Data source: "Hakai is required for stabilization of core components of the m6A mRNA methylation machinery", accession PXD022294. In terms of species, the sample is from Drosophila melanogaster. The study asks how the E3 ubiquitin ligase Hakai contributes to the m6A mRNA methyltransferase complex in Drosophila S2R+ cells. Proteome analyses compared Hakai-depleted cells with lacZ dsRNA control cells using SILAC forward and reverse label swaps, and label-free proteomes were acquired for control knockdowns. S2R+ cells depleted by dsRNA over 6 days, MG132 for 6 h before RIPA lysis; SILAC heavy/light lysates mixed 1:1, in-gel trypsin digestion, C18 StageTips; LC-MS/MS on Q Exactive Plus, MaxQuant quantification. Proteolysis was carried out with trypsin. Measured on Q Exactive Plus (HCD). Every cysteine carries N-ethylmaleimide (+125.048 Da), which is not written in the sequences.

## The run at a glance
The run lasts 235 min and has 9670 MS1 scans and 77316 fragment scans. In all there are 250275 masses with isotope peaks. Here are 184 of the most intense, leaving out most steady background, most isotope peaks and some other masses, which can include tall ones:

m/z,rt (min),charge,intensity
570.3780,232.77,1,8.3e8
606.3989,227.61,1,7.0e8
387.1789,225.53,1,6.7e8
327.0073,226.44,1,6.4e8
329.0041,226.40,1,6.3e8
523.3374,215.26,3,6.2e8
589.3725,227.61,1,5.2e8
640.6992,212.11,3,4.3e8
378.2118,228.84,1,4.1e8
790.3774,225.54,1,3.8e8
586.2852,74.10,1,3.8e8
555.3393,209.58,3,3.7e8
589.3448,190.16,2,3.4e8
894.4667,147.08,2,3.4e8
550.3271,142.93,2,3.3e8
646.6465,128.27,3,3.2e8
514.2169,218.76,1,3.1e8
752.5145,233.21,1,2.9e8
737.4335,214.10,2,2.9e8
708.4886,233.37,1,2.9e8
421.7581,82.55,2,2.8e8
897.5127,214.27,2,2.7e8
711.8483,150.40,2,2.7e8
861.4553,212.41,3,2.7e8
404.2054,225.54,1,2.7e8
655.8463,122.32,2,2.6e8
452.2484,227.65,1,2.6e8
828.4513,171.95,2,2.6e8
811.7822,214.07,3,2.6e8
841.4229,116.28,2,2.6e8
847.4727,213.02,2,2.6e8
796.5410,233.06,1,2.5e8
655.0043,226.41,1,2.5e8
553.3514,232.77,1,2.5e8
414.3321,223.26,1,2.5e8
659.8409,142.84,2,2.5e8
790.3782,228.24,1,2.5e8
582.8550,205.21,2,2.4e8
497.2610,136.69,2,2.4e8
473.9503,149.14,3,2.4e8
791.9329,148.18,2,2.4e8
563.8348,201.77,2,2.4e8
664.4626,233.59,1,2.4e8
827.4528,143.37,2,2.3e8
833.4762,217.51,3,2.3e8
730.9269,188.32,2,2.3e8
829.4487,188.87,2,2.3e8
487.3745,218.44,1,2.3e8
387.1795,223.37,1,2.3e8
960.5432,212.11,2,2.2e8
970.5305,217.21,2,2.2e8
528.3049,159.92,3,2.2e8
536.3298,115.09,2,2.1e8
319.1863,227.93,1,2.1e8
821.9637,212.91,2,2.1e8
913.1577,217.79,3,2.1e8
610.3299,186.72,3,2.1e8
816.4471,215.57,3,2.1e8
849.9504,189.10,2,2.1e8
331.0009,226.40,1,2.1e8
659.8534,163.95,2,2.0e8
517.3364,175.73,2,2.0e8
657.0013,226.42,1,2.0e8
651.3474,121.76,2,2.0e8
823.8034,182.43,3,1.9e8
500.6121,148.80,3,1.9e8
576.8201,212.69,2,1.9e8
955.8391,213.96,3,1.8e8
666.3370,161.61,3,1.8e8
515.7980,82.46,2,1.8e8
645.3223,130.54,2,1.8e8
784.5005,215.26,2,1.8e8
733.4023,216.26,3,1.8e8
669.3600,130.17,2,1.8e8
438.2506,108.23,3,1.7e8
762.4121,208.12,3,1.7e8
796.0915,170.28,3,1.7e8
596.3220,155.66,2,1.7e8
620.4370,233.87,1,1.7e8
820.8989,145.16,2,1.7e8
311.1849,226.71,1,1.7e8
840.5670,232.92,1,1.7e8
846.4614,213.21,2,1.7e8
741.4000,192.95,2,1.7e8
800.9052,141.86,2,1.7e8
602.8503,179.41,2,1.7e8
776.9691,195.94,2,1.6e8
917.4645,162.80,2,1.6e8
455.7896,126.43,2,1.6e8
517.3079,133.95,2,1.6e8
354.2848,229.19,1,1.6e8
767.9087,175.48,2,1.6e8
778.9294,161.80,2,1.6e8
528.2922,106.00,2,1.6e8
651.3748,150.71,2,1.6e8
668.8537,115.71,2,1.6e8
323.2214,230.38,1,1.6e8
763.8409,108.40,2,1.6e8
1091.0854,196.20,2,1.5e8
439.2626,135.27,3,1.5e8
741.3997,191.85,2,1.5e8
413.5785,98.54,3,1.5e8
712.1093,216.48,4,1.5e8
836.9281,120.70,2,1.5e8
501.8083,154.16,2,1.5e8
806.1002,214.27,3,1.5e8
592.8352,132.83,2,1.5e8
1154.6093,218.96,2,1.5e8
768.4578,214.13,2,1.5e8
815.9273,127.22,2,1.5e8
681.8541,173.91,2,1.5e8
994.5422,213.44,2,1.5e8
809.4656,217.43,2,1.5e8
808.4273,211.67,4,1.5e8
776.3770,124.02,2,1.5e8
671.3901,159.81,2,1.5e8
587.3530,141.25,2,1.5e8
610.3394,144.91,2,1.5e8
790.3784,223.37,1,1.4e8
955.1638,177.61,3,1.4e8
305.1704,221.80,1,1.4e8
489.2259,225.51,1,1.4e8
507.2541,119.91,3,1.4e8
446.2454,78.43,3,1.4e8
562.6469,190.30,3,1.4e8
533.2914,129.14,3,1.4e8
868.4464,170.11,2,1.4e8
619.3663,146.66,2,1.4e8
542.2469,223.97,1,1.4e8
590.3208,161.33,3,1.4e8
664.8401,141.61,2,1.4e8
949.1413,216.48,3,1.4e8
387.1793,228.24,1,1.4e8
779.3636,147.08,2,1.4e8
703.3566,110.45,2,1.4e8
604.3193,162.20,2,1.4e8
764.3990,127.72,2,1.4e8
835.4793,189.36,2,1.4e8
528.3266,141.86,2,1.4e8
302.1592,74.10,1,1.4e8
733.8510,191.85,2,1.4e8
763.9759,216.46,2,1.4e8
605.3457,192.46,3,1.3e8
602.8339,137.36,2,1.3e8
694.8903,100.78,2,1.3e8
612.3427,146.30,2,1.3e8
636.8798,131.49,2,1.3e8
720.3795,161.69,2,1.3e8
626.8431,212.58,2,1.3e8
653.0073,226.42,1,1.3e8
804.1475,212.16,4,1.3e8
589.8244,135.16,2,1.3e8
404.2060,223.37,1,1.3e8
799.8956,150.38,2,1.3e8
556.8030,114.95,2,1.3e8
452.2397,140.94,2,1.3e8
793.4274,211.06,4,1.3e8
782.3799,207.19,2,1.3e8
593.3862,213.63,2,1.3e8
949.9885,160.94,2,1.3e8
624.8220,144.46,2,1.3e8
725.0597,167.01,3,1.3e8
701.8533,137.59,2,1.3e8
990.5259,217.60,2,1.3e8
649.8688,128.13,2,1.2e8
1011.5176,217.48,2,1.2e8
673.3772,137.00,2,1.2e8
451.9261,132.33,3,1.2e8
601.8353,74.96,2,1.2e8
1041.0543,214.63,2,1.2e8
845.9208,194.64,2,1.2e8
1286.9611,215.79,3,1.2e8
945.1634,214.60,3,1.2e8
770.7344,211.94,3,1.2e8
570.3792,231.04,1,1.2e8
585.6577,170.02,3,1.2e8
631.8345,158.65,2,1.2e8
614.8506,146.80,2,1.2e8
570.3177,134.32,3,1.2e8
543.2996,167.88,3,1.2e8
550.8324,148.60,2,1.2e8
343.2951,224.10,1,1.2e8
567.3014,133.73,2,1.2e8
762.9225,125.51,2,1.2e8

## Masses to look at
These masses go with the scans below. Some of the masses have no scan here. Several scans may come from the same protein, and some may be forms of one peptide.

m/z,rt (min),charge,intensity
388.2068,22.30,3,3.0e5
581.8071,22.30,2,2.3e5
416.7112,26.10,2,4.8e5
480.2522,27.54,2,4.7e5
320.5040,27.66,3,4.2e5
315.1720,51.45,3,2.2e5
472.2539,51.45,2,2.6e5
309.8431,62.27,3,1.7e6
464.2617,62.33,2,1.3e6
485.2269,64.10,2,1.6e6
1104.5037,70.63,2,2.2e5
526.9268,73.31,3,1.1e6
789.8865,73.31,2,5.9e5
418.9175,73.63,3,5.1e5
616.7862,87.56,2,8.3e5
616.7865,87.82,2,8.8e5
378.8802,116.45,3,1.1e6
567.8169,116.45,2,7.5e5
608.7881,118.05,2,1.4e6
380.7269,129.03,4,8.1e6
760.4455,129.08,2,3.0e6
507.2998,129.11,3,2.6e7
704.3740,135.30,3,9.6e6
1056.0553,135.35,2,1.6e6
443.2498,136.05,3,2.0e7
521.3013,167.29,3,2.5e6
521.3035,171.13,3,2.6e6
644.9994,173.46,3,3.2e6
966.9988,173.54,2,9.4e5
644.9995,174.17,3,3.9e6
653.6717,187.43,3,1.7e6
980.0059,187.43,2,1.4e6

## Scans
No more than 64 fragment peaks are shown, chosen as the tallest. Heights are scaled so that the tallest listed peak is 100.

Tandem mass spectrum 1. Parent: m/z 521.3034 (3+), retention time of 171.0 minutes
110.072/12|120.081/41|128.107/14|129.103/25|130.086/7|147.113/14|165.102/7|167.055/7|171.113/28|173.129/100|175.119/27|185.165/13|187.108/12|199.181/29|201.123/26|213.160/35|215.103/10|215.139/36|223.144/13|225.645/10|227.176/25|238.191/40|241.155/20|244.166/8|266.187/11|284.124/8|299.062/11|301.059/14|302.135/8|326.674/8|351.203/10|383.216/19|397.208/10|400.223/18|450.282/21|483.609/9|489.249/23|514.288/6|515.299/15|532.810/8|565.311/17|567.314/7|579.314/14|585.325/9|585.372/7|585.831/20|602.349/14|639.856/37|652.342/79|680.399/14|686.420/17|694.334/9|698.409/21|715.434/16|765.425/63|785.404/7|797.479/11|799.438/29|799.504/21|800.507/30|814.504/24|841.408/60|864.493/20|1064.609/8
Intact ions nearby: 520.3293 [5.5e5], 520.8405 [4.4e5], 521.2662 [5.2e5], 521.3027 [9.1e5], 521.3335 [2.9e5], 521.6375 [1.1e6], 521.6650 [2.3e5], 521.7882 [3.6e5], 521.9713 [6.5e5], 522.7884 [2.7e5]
Identified fragments: y1 (175.119), y3 (450.282), y3++ (225.645), y4 (565.311), y5 (652.342), y5++ (326.674), y6 (765.425), y6++ (383.216), y7 (864.493), y9 (1064.609), y9++ (532.810), y11++ (639.856), b5 (585.325), b6 (698.409), b7 (797.479), b2-H2O (266.187), b5-H2O (567.314), b6-H2O (680.399), a1 (128.107), prec-H2O+++ (515.299), int(DVS-H2O) (284.124), int(DVS) (302.135), imm. F (120.081)
Potential peptides:
1) [+42.0106]-IKDVSLVLSDFKR	strong, 85%
Protein: LD11307p (Dmel\CG8545, A1Z909)

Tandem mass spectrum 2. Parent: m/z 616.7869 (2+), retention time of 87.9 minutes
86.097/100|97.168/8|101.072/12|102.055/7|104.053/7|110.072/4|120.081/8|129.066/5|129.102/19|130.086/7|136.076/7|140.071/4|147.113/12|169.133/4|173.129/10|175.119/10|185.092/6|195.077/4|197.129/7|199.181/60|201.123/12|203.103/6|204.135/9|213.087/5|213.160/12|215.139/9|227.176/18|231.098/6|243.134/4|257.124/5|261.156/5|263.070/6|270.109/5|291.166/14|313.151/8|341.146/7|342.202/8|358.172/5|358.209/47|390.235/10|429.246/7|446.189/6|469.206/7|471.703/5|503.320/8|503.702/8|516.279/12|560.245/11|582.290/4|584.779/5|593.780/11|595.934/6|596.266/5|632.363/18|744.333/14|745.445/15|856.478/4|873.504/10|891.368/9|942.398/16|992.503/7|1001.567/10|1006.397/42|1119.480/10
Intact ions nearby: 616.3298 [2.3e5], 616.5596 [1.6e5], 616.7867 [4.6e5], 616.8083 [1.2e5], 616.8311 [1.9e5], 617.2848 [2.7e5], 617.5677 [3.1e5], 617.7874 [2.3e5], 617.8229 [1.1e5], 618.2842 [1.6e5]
Identified fragments: y1 (147.113), y2 (204.135), y3 (261.156), y4 (358.209), y5 (429.246), y6 (516.279), y7 (744.333), y8 (891.368), y8++ (446.189), y9 (1006.397), y9++ (503.702), y10 (1119.480), y10++ (560.245), b2 (227.176), b3 (342.202), y1-H2O (129.102), y1-NH3 (130.086), y9-CH4SO (942.398), y9-CH4SO++ (471.703), a2 (199.181), int(DM[+15.9949]) (263.070), int(SAPG) (313.151), imm. L/I (86.097), imm. M (104.053)
Potential peptides:
1) ILDM[+15.9949]CSAPGGK	very strong, 99%
Protein: LD11307p (Dmel\CG8545, A1Z909)
Likely co-fragmented peptide: ETGAQIEIVSGK, charge 2, m/z 616.33; its peaks: b2 (231.098), y3 (291.166), y4 (390.235), y5 (503.320), y6 (632.363), y7 (745.445), y8 (873.504), y10 (1001.567)

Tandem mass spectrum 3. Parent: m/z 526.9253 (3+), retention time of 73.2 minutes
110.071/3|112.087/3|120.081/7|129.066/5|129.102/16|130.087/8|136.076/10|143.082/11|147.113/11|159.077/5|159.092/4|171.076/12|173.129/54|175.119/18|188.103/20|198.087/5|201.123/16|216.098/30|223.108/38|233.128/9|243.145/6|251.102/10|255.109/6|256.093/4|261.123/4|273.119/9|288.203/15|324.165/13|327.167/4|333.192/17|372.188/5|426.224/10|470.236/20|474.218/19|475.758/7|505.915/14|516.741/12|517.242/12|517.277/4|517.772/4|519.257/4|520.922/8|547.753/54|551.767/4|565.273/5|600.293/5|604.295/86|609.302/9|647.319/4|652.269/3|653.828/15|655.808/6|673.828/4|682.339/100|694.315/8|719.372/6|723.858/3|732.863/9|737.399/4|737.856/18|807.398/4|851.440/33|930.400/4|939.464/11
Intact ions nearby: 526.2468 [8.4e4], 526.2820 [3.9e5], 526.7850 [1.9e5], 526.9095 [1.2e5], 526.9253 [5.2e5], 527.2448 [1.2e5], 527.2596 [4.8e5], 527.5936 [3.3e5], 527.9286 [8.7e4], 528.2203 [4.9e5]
Identified fragments: y1 (175.119), y5 (647.319), y5++ (324.165), y8++ (474.218), y9++ (547.753), y10++ (604.295), y11++ (653.828), y12++ (682.339), y13++ (732.863), b2 (216.098), b3 (273.119), b4 (372.188), y8-NH3 (930.400), y12-NH3++ (673.828), y13-H2O++ (723.858), b2-H2O (198.087), b3-H2O (255.109), b3-NH3 (256.093), b13-NH3++ (694.315), a2 (188.103), prec-H2O+++ (520.922), int(TG) (159.077), imm. R-NH3 (112.087), imm. F (120.081)
Potential peptides:
1) NTGVLFANDSNRDR	very strong, 99%
Protein: LD11307p (Dmel\CG8545, A1Z909)

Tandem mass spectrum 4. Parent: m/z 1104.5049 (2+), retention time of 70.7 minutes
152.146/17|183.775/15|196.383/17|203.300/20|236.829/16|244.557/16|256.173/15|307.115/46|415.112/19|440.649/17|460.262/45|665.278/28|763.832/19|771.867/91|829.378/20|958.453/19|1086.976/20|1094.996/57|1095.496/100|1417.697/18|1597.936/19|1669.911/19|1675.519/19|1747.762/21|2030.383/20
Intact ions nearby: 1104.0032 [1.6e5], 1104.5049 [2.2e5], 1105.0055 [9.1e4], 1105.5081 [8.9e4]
Identified fragments: y9 (1095.496)
Potential peptides:
1) REAEEAQLADDEM[+15.9949]LETVDK	weak, 45%
Protein: LD11307p (Dmel\CG8545, A1Z909), if the peptide is right

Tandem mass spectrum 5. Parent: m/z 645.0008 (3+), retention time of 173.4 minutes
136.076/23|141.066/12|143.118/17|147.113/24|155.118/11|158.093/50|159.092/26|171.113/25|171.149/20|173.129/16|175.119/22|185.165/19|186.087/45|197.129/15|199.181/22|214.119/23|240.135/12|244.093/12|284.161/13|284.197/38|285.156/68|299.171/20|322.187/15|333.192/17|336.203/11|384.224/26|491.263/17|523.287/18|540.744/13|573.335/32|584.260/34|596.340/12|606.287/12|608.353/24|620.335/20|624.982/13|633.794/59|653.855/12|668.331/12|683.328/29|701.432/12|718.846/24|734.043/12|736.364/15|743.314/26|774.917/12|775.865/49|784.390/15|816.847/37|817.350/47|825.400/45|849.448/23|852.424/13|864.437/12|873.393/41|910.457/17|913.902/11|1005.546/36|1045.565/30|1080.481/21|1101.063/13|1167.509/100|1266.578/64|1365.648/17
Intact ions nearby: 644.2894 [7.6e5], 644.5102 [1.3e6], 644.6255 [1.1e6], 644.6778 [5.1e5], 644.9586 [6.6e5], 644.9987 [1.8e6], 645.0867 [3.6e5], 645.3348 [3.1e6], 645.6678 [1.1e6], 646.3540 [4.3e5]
Identified fragments: y1 (175.119), y2 (322.187), y5 (608.353), y7 (852.424), y8 (1080.481), y8++ (540.744), y9 (1167.509), y9++ (584.260), y10 (1266.578), y10++ (633.794), y11 (1365.648), y11++ (683.328), y12++ (718.846), y13++ (775.865), y14++ (825.400), y16++ (910.457), b2 (171.113), b3 (284.197), y1-NH3 (158.093), a2 (143.118), int(NA) (186.087), int(VN) (214.119), int(VNA) (285.156), int(GIVN) (384.224)
Potential peptides:
1) LGIVNAVVSCEDGTKFR	very strong, 99%
Protein: LD11307p (Dmel\CG8545, A1Z909)

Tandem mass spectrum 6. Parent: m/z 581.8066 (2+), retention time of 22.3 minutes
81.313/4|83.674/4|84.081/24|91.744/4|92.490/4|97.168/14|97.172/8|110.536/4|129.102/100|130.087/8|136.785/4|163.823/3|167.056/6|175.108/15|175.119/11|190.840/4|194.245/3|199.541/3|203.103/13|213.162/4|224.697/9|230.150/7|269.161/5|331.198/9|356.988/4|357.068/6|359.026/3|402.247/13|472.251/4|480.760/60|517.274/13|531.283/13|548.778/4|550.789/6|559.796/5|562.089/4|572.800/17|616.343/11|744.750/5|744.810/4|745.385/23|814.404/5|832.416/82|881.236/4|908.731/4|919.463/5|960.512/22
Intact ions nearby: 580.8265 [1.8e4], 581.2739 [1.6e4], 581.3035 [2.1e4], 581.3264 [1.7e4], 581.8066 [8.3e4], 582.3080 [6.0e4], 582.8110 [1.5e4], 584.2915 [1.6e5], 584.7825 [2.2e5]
Identified fragments: y1 (175.119), y3 (402.247), y4 (517.274), y5 (616.343), y6 (745.385), y7 (832.416), y8 (960.512), y8++ (480.760), y9++ (531.283), b2 (203.103), b3 (331.198), y7-H2O (814.404), y8-NH3++ (472.251), a2 (175.108), prec-H2O++ (572.800), int(TK) (230.150), imm. K-NH3 (84.081)
Potential peptides:
1) TTKSEVDVQR	very strong, 99%
Protein: LD11307p (Dmel\CG8545, A1Z909)

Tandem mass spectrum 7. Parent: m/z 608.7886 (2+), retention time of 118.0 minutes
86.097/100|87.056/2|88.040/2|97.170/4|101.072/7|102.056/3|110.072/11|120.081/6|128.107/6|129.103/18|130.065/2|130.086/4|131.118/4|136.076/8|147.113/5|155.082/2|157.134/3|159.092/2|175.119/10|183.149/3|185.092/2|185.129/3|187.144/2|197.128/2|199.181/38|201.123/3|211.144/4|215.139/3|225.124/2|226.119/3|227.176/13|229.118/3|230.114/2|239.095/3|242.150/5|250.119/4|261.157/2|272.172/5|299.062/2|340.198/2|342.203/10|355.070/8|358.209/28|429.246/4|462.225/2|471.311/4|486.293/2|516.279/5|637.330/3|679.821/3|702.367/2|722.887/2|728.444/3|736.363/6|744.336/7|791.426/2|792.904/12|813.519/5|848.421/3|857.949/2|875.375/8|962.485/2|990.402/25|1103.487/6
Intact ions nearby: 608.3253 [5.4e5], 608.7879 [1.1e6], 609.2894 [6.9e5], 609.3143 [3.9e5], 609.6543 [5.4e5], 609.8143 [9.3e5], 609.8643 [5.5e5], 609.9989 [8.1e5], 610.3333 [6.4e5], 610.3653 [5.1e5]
Compared with scan 2, the neutral mass is about 16.00 Da lighter. Recurring here: scan 2's b2, b3, y1, y3, y4, y5, y6 and y7. Shifted by that mass: that scan's y8 to 875.375, y9 to 990.402, y10 to 1103.487.
Identified fragments: y1 (147.113), y3 (261.157), y4 (358.209), y5 (429.246), y6 (516.279), y7 (744.336), y8 (875.375), y9 (990.402), y10 (1103.487), b2 (227.176), b3 (342.203), y1-H2O (129.103), y1-NH3 (130.086), y4-H2O (340.198), a2 (199.181), int(PG) (155.082), int(LD-CO) (201.123), int(APG) (226.119), int(LD) (229.118), imm. L/I (86.097), imm. D (88.040)
Potential peptides:
1) ILDMCSAPGGK	very strong, 99%
Protein: LD11307p (Dmel\CG8545, A1Z909)

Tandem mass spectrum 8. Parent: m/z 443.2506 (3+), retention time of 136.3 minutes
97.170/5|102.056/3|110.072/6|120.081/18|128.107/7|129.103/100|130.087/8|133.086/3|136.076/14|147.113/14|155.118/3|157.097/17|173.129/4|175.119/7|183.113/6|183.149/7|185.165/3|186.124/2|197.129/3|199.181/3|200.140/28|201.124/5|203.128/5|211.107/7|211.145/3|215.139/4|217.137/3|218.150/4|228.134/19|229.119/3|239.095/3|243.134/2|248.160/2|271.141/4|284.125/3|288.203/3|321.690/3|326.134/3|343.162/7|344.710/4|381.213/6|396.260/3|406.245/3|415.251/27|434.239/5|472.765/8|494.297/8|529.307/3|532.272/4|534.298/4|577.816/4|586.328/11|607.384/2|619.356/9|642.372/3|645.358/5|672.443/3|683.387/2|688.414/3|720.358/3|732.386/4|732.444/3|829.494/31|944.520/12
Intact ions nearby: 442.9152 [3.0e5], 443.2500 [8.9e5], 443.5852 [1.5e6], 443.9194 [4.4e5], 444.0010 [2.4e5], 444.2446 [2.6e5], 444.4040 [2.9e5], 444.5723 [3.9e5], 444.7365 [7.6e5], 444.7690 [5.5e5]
Identified fragments: y1 (147.113), y2 (248.160), y3 (434.239), y5 (619.356), y6 (732.444), y7 (829.494), y7++ (415.251), y8 (944.520), y8++ (472.765), y9++ (529.307), y10++ (586.328), b2 (157.097), b3 (271.141), y1-NH3 (130.087), y7-H2O++ (406.245), y10-NH3++ (577.816), a2 (129.103), int(PL-CO) (183.149), int(GK) (186.124), int(NL-CO) (200.140), int(LD-CO) (201.124), int(PL) (211.145), int(NL) (228.134), int(LD) (229.119), int(NLD) (343.162), int(PLGK) (396.260), int(PLGKWT) (683.387)
Potential peptides:
1) GVNLDPLGKWTK	very strong, 99%
Protein: LD11307p (Dmel\CG8545, A1Z909)
Likely co-fragmented peptide: YKLEDALLYAK, charge 3, m/z 442.92; its peaks: y2 (218.150), y3 (381.213), y4 (494.297), y5 (607.384), b6 (720.358)

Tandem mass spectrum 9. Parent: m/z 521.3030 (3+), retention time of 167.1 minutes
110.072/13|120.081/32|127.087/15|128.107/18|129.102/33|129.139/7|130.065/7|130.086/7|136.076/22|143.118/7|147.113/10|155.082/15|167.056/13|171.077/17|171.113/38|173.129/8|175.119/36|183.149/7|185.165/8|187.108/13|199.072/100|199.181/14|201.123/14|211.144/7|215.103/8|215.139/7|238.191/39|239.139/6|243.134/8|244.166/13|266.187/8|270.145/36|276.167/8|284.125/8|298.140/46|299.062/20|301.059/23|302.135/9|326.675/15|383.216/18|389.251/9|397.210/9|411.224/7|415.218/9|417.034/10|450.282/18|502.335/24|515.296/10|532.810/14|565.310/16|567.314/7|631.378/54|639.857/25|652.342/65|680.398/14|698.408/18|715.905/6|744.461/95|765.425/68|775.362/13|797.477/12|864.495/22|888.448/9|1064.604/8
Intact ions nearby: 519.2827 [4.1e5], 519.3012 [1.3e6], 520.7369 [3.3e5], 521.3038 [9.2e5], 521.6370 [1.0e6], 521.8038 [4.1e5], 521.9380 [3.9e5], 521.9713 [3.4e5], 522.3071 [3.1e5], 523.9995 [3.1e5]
The same precursor as scan 1, but 4 min earlier. Shared peaks include that scan's y5, y5++, y6, y6++, y7, y9, y9++ and y11++.
Identified fragments: y1 (175.119), y3 (450.282), y4 (565.310), y5 (652.342), y5++ (326.675), y6 (765.425), y6++ (383.216), y7 (864.495), y9 (1064.604), y9++ (532.810), y11++ (639.857), b6 (698.408), b7 (797.477), b2-H2O (266.187), b5-H2O (567.314), b6-H2O (680.398), a1 (128.107), prec-H2O+++ (515.296), int(DVS-H2O) (284.125), int(DVS) (302.135), int(DVSL) (415.218), imm. F (120.081)
Potential peptides:
1) [+42.0106]-IKDVSLVLSDFKR	moderate, 80%
Protein: LD11307p (Dmel\CG8545, A1Z909), if the peptide is right

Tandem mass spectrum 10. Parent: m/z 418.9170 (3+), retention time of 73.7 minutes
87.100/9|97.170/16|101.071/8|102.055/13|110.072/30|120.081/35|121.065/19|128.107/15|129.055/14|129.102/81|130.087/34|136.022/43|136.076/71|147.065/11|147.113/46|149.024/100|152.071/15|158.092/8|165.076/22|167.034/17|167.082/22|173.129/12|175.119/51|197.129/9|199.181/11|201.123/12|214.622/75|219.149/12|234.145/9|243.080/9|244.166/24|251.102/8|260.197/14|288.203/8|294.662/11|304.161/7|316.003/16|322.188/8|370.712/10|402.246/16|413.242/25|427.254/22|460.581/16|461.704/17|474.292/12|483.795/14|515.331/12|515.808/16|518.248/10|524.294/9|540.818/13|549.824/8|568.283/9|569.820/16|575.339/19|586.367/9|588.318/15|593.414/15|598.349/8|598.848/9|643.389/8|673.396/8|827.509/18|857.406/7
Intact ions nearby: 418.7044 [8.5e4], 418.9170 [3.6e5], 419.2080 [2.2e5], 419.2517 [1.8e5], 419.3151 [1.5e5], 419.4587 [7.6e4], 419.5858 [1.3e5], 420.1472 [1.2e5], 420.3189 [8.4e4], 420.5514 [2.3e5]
Identified fragments: y1 (175.119), y3 (402.246), y4 (515.331), y5 (586.367), y6 (643.389), y8 (827.509), y10++ (549.824), b3++ (214.622), b7++ (370.712), b8++ (427.254), b9++ (483.795), b10++ (540.818), y1-NH3 (158.092), b4-NH3 (524.294), prec-NH3+++ (413.242)
Potential peptides:
1) RRDLAGALINR	very strong, 99%
Protein: LD11307p (Dmel\CG8545, A1Z909)

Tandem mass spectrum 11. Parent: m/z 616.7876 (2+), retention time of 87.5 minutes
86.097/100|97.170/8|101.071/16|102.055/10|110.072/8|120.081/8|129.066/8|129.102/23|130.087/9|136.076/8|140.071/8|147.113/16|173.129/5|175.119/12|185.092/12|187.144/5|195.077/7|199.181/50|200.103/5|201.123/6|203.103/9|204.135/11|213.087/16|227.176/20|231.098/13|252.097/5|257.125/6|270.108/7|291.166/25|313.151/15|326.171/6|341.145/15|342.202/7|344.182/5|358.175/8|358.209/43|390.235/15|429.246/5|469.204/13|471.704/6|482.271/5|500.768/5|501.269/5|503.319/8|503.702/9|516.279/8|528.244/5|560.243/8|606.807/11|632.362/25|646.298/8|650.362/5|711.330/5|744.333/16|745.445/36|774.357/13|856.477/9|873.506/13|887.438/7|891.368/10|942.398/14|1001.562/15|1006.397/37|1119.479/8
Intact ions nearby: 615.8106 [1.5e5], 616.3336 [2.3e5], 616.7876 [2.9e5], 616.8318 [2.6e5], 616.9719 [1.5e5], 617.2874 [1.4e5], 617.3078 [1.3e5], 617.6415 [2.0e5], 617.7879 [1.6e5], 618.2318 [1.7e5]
Same precursor as scan 2 and at about the same time. Shared peaks include scan 2's y5, y6, y7, y8, y9, y9++, y10 and y10++.
Identified fragments: y1 (147.113), y2 (204.135), y4 (358.209), y5 (429.246), y6 (516.279), y7 (744.333), y8 (891.368), y9 (1006.397), y9++ (503.702), y10 (1119.479), y10++ (560.243), b2 (227.176), b3 (342.202), y1-H2O (129.102), y1-NH3 (130.087), y9-CH4SO (942.398), y9-CH4SO++ (471.704), y10-CH4SO++ (528.244), a2 (199.181), int(SAPG) (313.151), imm. L/I (86.097)
Potential peptides:
1) ILDM[+15.9949]CSAPGGK	very strong, 99%
Protein: LD11307p (Dmel\CG8545, A1Z909)
Likely co-fragmented peptide: ETGAQIEIVSGK, charge 2, m/z 616.33; its peaks: b2 (231.098), y3 (291.166), y4 (390.235), y5 (503.319), y6 (632.362), y7 (745.445), y8 (873.506), y10 (1001.562)

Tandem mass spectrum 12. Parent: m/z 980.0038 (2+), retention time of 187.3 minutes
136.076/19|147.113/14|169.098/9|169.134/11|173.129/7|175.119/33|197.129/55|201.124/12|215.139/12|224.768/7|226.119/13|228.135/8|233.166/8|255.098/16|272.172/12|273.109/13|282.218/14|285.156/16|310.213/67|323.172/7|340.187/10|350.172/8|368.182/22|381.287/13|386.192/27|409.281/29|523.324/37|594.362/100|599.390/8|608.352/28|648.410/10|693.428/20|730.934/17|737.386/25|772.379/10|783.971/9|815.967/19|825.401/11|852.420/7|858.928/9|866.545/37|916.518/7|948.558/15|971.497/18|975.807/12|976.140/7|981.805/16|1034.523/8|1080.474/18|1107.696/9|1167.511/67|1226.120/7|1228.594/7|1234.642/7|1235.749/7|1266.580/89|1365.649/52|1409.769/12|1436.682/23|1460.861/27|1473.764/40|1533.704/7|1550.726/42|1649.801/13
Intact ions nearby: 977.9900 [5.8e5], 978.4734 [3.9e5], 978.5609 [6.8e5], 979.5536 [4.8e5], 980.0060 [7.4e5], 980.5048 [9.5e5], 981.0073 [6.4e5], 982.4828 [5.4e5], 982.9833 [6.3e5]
Relative to scan 5, the neutral mass is about 26.01 Da heavier. Shared peaks include scan 5's y1, y5, y7, y8, y9, y10, y11 and y14++. Shifted by that mass: scan 5's b2 to 197.129, b3 to 310.213.
Identified fragments: y1 (175.119), y5 (608.352), y7 (852.420), y8 (1080.474), y9 (1167.511), y10 (1266.580), y11 (1365.649), y12 (1436.682), y13 (1550.726), y14 (1649.801), y14++ (825.401), b2 (197.129), b3 (310.213), b4 (409.281), b5 (523.324), b6 (594.362), b7 (693.428), y13-NH3 (1533.704), a2 (169.134), a3 (282.218), a4 (381.287), prec-NH3++ (971.497), int(VNA) (285.156)
Potential peptides:
1) [+26.0157]-LGIVNAVVSCEDGTKFR	strong, 90%
Protein: LD11307p (Dmel\CG8545, A1Z909)

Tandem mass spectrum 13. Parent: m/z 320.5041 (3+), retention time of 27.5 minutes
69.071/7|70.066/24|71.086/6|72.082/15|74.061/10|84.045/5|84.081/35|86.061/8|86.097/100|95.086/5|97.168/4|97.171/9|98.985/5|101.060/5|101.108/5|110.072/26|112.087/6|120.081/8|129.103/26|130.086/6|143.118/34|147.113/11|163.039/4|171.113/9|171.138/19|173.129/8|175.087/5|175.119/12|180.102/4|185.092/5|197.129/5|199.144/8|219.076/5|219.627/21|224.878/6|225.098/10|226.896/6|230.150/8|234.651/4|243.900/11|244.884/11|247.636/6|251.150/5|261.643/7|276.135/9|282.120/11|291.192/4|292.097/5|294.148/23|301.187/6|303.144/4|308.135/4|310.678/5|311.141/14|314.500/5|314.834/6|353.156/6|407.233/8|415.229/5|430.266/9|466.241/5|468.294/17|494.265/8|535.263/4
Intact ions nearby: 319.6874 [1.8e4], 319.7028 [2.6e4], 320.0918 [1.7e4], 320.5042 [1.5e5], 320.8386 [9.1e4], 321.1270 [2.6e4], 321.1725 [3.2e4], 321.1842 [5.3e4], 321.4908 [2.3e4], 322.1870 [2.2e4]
Identified fragments: y1 (147.113), y1++ (74.061), y2 (294.148), y3 (407.233), y4 (494.265), y4++ (247.636), b3 (282.120), b5 (466.241), y1-H2O (129.103), y1-NH3 (130.086), y2-CH4SO (230.150), y2-H2O (276.135), y4-CH4SO (430.266), b6-H2O (535.263), prec-H2O+++ (314.500), imm. K-NH3 (84.081), imm. L/I (86.097), imm. K (101.108), imm. H (110.072), prec-H2O+++ isotope (314.834)
Potential peptides:
1) GSHIASIM[+15.9949]K	very strong, 99%
Protein: LD11307p (Dmel\CG8545, A1Z909)

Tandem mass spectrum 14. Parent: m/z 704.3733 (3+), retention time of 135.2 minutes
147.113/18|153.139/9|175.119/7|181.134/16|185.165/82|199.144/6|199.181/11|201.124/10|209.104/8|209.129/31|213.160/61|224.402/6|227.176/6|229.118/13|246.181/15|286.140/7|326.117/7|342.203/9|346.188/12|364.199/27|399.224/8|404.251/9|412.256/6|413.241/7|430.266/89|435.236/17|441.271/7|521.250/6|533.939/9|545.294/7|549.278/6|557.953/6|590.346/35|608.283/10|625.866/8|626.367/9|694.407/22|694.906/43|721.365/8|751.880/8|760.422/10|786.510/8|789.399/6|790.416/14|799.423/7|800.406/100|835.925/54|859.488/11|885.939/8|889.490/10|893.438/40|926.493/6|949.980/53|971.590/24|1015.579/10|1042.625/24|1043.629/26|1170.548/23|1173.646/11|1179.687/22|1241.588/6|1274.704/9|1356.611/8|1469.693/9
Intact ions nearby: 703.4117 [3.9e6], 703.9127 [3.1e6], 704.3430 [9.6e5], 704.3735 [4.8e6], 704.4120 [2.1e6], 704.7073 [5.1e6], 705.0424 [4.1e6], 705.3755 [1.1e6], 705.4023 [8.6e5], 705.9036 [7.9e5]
Identified fragments: y1 (147.113), y2 (246.181), y4 (430.266), y5 (545.294), y7 (760.422), y8 (859.488), y10 (1015.579), y12 (1173.646), y13 (1274.704), y14++ (751.880), y15++ (800.406), y16++ (835.925), y17++ (893.438), y18++ (949.980), b2 (213.160), b4 (441.271), y4-H2O (412.256), y4-NH3 (413.241), a2 (185.165), int(VV) (199.144), int(LL-CO) (199.181), int(LD-CO) (201.124), int(LL) (227.176), int(LD) (229.118), int(PC) (326.117), int(LLD) (342.203)
Potential peptides:
1) VLLDAPCTGTGVVSKDPSVK	very strong, 99%
Protein: LD11307p (Dmel\CG8545, A1Z909)

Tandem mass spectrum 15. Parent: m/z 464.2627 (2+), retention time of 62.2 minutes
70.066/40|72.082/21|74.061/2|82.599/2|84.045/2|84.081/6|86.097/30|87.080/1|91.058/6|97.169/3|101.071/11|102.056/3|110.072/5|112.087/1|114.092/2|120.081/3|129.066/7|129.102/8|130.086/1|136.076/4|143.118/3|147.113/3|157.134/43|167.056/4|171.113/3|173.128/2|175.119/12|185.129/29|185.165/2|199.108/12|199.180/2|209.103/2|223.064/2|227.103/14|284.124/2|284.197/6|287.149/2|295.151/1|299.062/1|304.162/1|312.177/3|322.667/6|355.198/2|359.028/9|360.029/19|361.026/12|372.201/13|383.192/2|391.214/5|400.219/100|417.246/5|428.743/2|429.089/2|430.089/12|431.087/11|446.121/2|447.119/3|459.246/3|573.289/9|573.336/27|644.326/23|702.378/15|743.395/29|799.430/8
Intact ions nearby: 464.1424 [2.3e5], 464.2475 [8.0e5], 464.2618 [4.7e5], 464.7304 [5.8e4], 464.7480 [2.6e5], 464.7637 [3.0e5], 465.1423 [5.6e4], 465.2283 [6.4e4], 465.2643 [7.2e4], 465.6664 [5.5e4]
Identified fragments: y1 (175.119), y2 (312.177), y3 (459.246), y4 (573.289), y4++ (287.149), y5 (644.326), y5++ (322.667), y6 (743.395), y6++ (372.201), y7++ (428.743), b2 (185.129), b3 (284.197), y2-NH3 (295.151), a2 (157.134), imm. V (72.082), imm. L/I (86.097), imm. H (110.072), imm. R-NH3 (112.087), imm. F (120.081)
Potential peptides:
1) AIVANFHR	very strong, 99%
Protein: LD11307p (Dmel\CG8545, A1Z909)
Likely co-fragmented peptide: GAPEGVLER, charge 2, m/z 464.25; its peaks: b2 (129.066), y2 (304.162), y3 (417.246), y5 (573.336), y6 (702.378), y7 (799.430)

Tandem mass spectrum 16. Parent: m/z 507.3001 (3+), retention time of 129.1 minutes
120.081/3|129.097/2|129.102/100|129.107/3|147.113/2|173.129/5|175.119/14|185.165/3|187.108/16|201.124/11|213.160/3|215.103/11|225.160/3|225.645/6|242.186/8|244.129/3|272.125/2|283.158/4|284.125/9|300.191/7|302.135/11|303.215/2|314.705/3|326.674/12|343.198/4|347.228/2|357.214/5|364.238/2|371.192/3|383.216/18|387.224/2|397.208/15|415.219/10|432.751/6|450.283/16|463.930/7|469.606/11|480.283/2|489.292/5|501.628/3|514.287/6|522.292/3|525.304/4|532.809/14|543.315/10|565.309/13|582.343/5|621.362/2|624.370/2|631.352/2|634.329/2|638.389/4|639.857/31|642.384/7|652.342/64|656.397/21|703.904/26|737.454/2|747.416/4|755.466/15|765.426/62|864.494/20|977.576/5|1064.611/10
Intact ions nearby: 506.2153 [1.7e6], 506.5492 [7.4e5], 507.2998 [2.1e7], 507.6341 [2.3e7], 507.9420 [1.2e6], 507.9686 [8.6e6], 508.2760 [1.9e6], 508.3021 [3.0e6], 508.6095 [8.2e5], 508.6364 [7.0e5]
Compared with scan 1, the neutral mass is about 42.01 Da lighter. Shared peaks include that scan's y5, y5++, y6, y6++, y7, y9, y9++ and y11++. Shifted by that mass: scan 1's b5 to 543.315, b6 to 656.397, b7 to 755.466.
Identified fragments: y1 (175.119), y2 (303.215), y3 (450.283), y3++ (225.645), y4 (565.309), y4++ (283.158), y5 (652.342), y5++ (326.674), y6 (765.426), y6++ (383.216), y7 (864.494), y7++ (432.751), y8 (977.576), y8++ (489.292), y9 (1064.611), y9++ (532.809), y10++ (582.343), y11++ (639.857), y12++ (703.904), y12+++ (469.606), b2 (242.186), b3 (357.214), b5 (543.315), b6 (656.397), b7 (755.466), y5-H2O (634.329), y6-H2O (747.416), y8-H2O++ (480.283), b2-NH3 (225.160), b5-H2O (525.304), b6-H2O (638.389), b7-H2O (737.454), prec-NH3+++ (501.628), int(SL-CO) (173.129), int(LV-CO) (185.165), int(VS) (187.108), int(SL) (201.124), int(LV) (213.160), int(DV) (215.103), int(KD) (244.129), int(DVS-H2O) (284.125), int(VSL) (300.191), int(DVS) (302.135), int(KDV) (343.198), int(DVSL) (415.219), imm. F (120.081)
Potential peptides:
1) IKDVSLVLSDFKR	very strong, 99%
Protein: LD11307p (Dmel\CG8545, A1Z909)

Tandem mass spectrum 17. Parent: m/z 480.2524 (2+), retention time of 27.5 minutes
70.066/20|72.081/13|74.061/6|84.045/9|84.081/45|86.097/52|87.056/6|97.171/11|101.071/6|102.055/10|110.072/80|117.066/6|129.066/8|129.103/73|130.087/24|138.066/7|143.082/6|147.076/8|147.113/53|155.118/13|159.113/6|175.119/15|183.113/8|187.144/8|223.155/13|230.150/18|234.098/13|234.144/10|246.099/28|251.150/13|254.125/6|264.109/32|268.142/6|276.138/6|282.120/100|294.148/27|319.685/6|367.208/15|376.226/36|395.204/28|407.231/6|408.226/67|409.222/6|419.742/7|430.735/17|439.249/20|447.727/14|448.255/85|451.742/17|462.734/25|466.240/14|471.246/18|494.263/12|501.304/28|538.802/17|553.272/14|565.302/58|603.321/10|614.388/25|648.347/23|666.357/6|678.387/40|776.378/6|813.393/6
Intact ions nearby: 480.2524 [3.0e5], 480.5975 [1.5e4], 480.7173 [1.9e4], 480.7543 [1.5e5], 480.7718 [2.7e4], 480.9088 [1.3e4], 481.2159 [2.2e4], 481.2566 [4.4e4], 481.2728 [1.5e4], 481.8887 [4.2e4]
The same neutral mass as scan 13, in a different charge state and at about the same time. The peaks in common include scan 13's b3, b5, y1, y2, y3 and y4.
Identified fragments: y1 (147.113), y2 (294.148), y3 (407.231), y4 (494.263), y5 (565.302), y6 (678.387), y7++ (408.226), y8++ (451.742), b3 (282.120), b4 (395.204), b5 (466.240), b6 (553.272), b7 (666.357), b8 (813.393), y1-H2O (129.103), y1-NH3 (130.087), y2-CH4SO (230.150), y2-H2O (276.138), y5-CH4SO (501.304), y6-CH4SO (614.388), y7-CH4SO++ (376.226), y8-CH4SO++ (419.742), b3-H2O (264.109), b7-H2O (648.347), a2 (117.066), a3 (254.125), a4 (367.208), prec-CH4SO++ (448.255), prec-H2O++ (471.246), int(HI-CO) (223.155), int(HI) (251.150), int(SHIA) (409.222), imm. K-NH3 (84.081), imm. L/I (86.097), imm. H (110.072)
Potential peptides:
1) GSHIASIM[+15.9949]K	very strong, 99%
Protein: LD11307p (Dmel\CG8545, A1Z909)

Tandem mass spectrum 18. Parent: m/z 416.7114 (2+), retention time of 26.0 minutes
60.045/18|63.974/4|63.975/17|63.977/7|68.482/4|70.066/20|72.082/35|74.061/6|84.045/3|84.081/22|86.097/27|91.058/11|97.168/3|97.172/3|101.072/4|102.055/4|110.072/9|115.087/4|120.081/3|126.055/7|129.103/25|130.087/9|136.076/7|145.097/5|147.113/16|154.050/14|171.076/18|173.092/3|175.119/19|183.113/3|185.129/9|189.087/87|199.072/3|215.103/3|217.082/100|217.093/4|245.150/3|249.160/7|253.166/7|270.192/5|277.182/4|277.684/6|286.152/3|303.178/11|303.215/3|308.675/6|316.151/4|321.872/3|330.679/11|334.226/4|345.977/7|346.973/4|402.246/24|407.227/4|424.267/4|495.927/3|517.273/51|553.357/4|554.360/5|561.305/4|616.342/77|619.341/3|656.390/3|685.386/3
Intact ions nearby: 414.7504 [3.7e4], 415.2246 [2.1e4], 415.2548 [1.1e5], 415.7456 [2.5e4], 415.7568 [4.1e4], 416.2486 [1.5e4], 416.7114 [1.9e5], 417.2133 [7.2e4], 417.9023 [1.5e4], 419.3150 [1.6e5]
Compared with scan 6, the neutral mass is about 330.19 Da lighter. Recurring here: that scan's y1, y3, y4 and y5.
Identified fragments: y1 (175.119), y2 (303.178), y3 (402.246), y4 (517.273), y5 (616.342), y5++ (308.675), b2 (217.082), b3 (316.151), y2-NH3 (286.152), b2-H2O (199.072), a1 (60.045), a2 (189.087), int(VD) (215.103), imm. V (72.082), imm. E-H2O (84.045), imm. Q (101.072), imm. E (102.055)
Potential peptides:
1) SEVDVQR	very strong, 99%
Protein: LD11307p (Dmel\CG8545, A1Z909)

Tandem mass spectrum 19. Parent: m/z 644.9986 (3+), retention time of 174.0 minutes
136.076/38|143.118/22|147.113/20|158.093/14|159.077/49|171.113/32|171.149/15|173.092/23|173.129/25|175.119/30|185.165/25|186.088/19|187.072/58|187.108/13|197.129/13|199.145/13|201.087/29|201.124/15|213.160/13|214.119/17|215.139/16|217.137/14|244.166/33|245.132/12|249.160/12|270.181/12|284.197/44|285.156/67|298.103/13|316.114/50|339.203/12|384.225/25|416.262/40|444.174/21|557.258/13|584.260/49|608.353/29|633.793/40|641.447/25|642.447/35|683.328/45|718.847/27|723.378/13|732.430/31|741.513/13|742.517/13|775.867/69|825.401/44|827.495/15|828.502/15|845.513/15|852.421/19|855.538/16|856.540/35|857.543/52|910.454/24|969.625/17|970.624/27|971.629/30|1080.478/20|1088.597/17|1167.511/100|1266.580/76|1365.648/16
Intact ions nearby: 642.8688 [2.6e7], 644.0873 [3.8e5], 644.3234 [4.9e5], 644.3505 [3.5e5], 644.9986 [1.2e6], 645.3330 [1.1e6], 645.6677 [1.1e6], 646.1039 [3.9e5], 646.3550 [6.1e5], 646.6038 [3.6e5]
The same precursor as scan 5. Recurring here: scan 5's y10, y10++, y11, y11++, y12++, y13++, y14++ and y16++.
Identified fragments: y1 (175.119), y5 (608.353), y6 (723.378), y7 (852.421), y8 (1080.478), y9 (1167.511), y9++ (584.260), y10 (1266.580), y10++ (633.793), y11 (1365.648), y11++ (683.328), y12++ (718.847), y13++ (775.867), y14++ (825.401), y16++ (910.454), b2 (171.113), b3 (284.197), y1-NH3 (158.093), a2 (143.118), int(GIV) (270.181), int(VNA) (285.156), int(GIVN) (384.225)
Potential peptides:
1) LGIVNAVVSCEDGTKFR	very strong, 99%
Protein: LD11307p (Dmel\CG8545, A1Z909)

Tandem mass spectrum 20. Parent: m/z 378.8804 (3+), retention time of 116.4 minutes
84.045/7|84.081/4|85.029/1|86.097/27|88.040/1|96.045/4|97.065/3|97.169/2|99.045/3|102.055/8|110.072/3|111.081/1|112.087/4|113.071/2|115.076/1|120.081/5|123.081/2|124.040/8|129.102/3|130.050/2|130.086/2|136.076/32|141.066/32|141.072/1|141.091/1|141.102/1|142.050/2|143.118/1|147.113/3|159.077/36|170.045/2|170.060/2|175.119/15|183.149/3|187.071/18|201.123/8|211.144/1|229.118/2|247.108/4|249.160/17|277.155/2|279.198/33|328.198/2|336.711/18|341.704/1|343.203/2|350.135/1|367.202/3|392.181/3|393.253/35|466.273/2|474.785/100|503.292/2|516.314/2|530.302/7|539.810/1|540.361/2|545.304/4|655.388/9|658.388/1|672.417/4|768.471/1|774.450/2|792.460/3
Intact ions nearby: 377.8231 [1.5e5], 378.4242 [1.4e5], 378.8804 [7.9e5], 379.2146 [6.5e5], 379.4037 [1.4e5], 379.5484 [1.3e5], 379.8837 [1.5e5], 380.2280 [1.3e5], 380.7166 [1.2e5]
Identified fragments: y1 (175.119), y4++ (279.198), y5 (672.417), y5++ (336.711), y6++ (393.253), y7++ (474.785), b2 (187.071), b3 (350.135), y4-NH3 (540.361), y5-NH3 (655.388), y5-NH3++ (328.198), y6-NH3 (768.471), y7-NH3++ (466.273), y8-H2O++ (530.302), a2 (159.077), int(ID-CO) (201.123), int(ID) (229.118), int(YI-CO) (249.160), int(YI) (277.155), int(YID) (392.181), imm. E-H2O (84.045), imm. L/I (86.097), imm. D (88.040), imm. E (102.055), imm. R-NH3 (112.087), imm. Y (136.076)
Potential peptides:
1) GEYIDLLRR	very strong, 99%
Protein: LD11307p (Dmel\CG8545, A1Z909)

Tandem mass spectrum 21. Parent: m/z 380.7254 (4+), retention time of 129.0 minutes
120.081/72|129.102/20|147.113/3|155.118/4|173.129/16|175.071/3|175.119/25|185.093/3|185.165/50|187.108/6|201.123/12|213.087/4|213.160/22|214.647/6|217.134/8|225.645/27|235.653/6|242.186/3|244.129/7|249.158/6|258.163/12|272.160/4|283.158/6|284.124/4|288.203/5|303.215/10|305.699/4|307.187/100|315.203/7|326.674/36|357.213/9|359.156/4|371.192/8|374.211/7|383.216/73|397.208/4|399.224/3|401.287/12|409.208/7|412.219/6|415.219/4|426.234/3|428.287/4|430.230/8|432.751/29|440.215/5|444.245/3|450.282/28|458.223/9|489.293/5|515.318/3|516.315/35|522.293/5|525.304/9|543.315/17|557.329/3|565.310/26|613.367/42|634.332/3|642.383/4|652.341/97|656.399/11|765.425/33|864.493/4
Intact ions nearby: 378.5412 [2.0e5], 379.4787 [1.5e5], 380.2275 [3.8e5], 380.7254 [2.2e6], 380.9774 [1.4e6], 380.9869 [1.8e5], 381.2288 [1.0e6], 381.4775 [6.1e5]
The same neutral mass as scan 16, at another charge and at about the same time. The peaks in common include scan 16's y4++, y5, y5++, y6, y6++, y7, y7++ and y8++.
Identified fragments: y1 (175.119), y2 (303.215), y3 (450.282), y3++ (225.645), y4 (565.310), y4++ (283.158), y5 (652.341), y5++ (326.674), y6 (765.425), y6++ (383.216), y7 (864.493), y7++ (432.751), y8++ (489.293), b2 (242.186), b3 (357.213), b5 (543.315), b5++ (272.160), b6 (656.399), y3-NH3++ (217.134), y5-H2O (634.332), y6-H2O++ (374.211), b5-H2O (525.304), a5 (515.318), int(SL-CO) (173.129), int(LV-CO) (185.165), int(VS) (187.108), int(SL) (201.123), int(LV) (213.160), int(KD) (244.129), int(DVSL) (415.219), int(KDVS) (430.230), imm. F (120.081)
Potential peptides:
1) IKDVSLVLSDFKR	very strong, 98%
Protein: LD11307p (Dmel\CG8545, A1Z909)

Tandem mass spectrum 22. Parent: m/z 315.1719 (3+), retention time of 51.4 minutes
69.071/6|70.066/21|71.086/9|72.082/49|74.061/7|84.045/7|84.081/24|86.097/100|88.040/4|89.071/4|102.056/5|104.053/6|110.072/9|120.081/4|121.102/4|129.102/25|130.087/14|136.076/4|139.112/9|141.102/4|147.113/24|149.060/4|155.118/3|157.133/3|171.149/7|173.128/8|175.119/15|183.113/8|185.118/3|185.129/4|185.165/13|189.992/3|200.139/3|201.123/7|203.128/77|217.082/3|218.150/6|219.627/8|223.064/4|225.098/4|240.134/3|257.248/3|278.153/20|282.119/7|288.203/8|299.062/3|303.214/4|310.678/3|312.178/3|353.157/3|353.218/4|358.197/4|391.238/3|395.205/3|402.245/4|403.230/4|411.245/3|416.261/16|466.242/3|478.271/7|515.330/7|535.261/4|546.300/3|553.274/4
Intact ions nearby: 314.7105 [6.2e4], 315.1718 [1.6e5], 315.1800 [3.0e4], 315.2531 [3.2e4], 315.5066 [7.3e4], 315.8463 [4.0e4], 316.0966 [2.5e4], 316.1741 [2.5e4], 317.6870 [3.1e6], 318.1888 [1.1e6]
Relative to scan 17, this peptide measures about 16.00 Da lighter. The peaks in common include that scan's b3, b4, b5, b6 and y1. Shifted by that mass: that scan's y2 to 278.153, y3 to 391.238, y4 to 478.271.
Identified fragments: y1 (147.113), y1++ (74.061), y2 (278.153), y3 (391.238), y4 (478.271), b3 (282.119), b4 (395.205), b5 (466.242), b6 (553.274), y1-H2O (129.102), y1-NH3 (130.087), b6-H2O (535.261), imm. K-NH3 (84.081), imm. L/I (86.097), imm. M (104.053), imm. H (110.072)
Potential peptides:
1) GSHIASIMK	very strong, 99%
Protein: LD11307p (Dmel\CG8545, A1Z909)

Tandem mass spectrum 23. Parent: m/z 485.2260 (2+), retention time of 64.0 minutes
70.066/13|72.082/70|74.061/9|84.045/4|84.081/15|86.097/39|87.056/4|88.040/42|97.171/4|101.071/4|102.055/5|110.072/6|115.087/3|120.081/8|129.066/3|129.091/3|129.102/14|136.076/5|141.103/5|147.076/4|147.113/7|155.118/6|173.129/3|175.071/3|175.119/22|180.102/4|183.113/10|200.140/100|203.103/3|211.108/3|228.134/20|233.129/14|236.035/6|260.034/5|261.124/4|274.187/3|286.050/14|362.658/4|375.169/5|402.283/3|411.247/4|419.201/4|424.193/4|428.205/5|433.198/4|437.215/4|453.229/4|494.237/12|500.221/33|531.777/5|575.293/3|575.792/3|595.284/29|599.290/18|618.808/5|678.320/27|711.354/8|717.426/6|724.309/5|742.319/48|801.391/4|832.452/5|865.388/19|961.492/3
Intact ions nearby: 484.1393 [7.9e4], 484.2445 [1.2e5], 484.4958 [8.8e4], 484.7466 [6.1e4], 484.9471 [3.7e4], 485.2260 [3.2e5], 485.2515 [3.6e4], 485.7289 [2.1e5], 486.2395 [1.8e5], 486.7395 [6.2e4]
Identified fragments: y1 (175.119), y3 (437.215), y4 (494.237), y5 (595.284), y6 (742.319), y7++ (428.205), b2 (228.134), b3 (375.169), y3-H2O (419.201), y6-CH4SO (678.320), y6-H2O (724.309), y6-H2O++ (362.658), b2-NH3 (211.108), a1 (87.056), a2 (200.140), prec-CH4SO++ (453.229), imm. T (74.061), imm. L/I (86.097), imm. D (88.040), imm. F (120.081)
Potential peptides:
1) NIM[+15.9949]TGFDR	very strong, 99%
Protein: LD11307p (Dmel\CG8545, A1Z909)

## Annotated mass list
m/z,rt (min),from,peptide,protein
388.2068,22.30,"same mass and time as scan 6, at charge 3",TTKSEVDVQR,LD11307p (A1Z909)
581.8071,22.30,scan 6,TTKSEVDVQR,LD11307p (A1Z909)
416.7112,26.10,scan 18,SEVDVQR,LD11307p (A1Z909)
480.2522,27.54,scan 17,GSHIASIM[+15.9949]K,LD11307p (A1Z909)
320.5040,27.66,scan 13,GSHIASIM[+15.9949]K,LD11307p (A1Z909)
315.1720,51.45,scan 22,GSHIASIMK,LD11307p (A1Z909)
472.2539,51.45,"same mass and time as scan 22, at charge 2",GSHIASIMK,LD11307p (A1Z909)
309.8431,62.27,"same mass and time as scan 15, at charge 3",AIVANFHR,LD11307p (A1Z909)
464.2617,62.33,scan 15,AIVANFHR,LD11307p (A1Z909)
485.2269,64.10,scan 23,NIM[+15.9949]TGFDR,LD11307p (A1Z909)
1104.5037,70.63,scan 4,REAEEAQLADDEM[+15.9949]LETVDK (only a guess),"LD11307p (A1Z909), if the peptide is right"
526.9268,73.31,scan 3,NTGVLFANDSNRDR,LD11307p (A1Z909)
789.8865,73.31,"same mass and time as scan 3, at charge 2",NTGVLFANDSNRDR,LD11307p (A1Z909)
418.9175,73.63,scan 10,RRDLAGALINR,LD11307p (A1Z909)
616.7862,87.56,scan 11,ILDM[+15.9949]CSAPGGK,LD11307p (A1Z909)
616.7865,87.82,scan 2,ILDM[+15.9949]CSAPGGK,LD11307p (A1Z909)
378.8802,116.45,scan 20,GEYIDLLRR,LD11307p (A1Z909)
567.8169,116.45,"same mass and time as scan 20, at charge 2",GEYIDLLRR,LD11307p (A1Z909)
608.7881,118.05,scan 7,ILDMCSAPGGK,LD11307p (A1Z909)
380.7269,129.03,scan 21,IKDVSLVLSDFKR,LD11307p (A1Z909)
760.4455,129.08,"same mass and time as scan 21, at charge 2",IKDVSLVLSDFKR,LD11307p (A1Z909)
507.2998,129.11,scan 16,IKDVSLVLSDFKR,LD11307p (A1Z909)
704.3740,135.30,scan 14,VLLDAPCTGTGVVSKDPSVK,LD11307p (A1Z909)
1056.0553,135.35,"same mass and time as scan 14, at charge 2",VLLDAPCTGTGVVSKDPSVK,LD11307p (A1Z909)
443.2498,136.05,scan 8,GVNLDPLGKWTK,LD11307p (A1Z909)
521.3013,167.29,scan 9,[+42.0106]-IKDVSLVLSDFKR (uncertain),"LD11307p (A1Z909), if the peptide is right"
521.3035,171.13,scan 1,[+42.0106]-IKDVSLVLSDFKR,LD11307p (A1Z909)
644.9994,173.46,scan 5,LGIVNAVVSCEDGTKFR,LD11307p (A1Z909)
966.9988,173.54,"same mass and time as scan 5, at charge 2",LGIVNAVVSCEDGTKFR,LD11307p (A1Z909)
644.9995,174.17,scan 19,LGIVNAVVSCEDGTKFR,LD11307p (A1Z909)
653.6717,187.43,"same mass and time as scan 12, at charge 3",[+26.0157]-LGIVNAVVSCEDGTKFR,LD11307p (A1Z909)
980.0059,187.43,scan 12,[+26.0157]-LGIVNAVVSCEDGTKFR,LD11307p (A1Z909)

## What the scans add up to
- Scans 1, 2, 3, 5, 6, 7, 8, 10, 11, 12, 13, 14, 15, 16, 17, 18, 19, 20, 21, 22 and 23: 13 peptides of LD11307p (Dmel\CG8545, A1Z909). These scans cover residues 294-306, 315-323, 372-394, 439-472 and 475-537 of its 891 residues. Scans 4 and 9 may belong here too.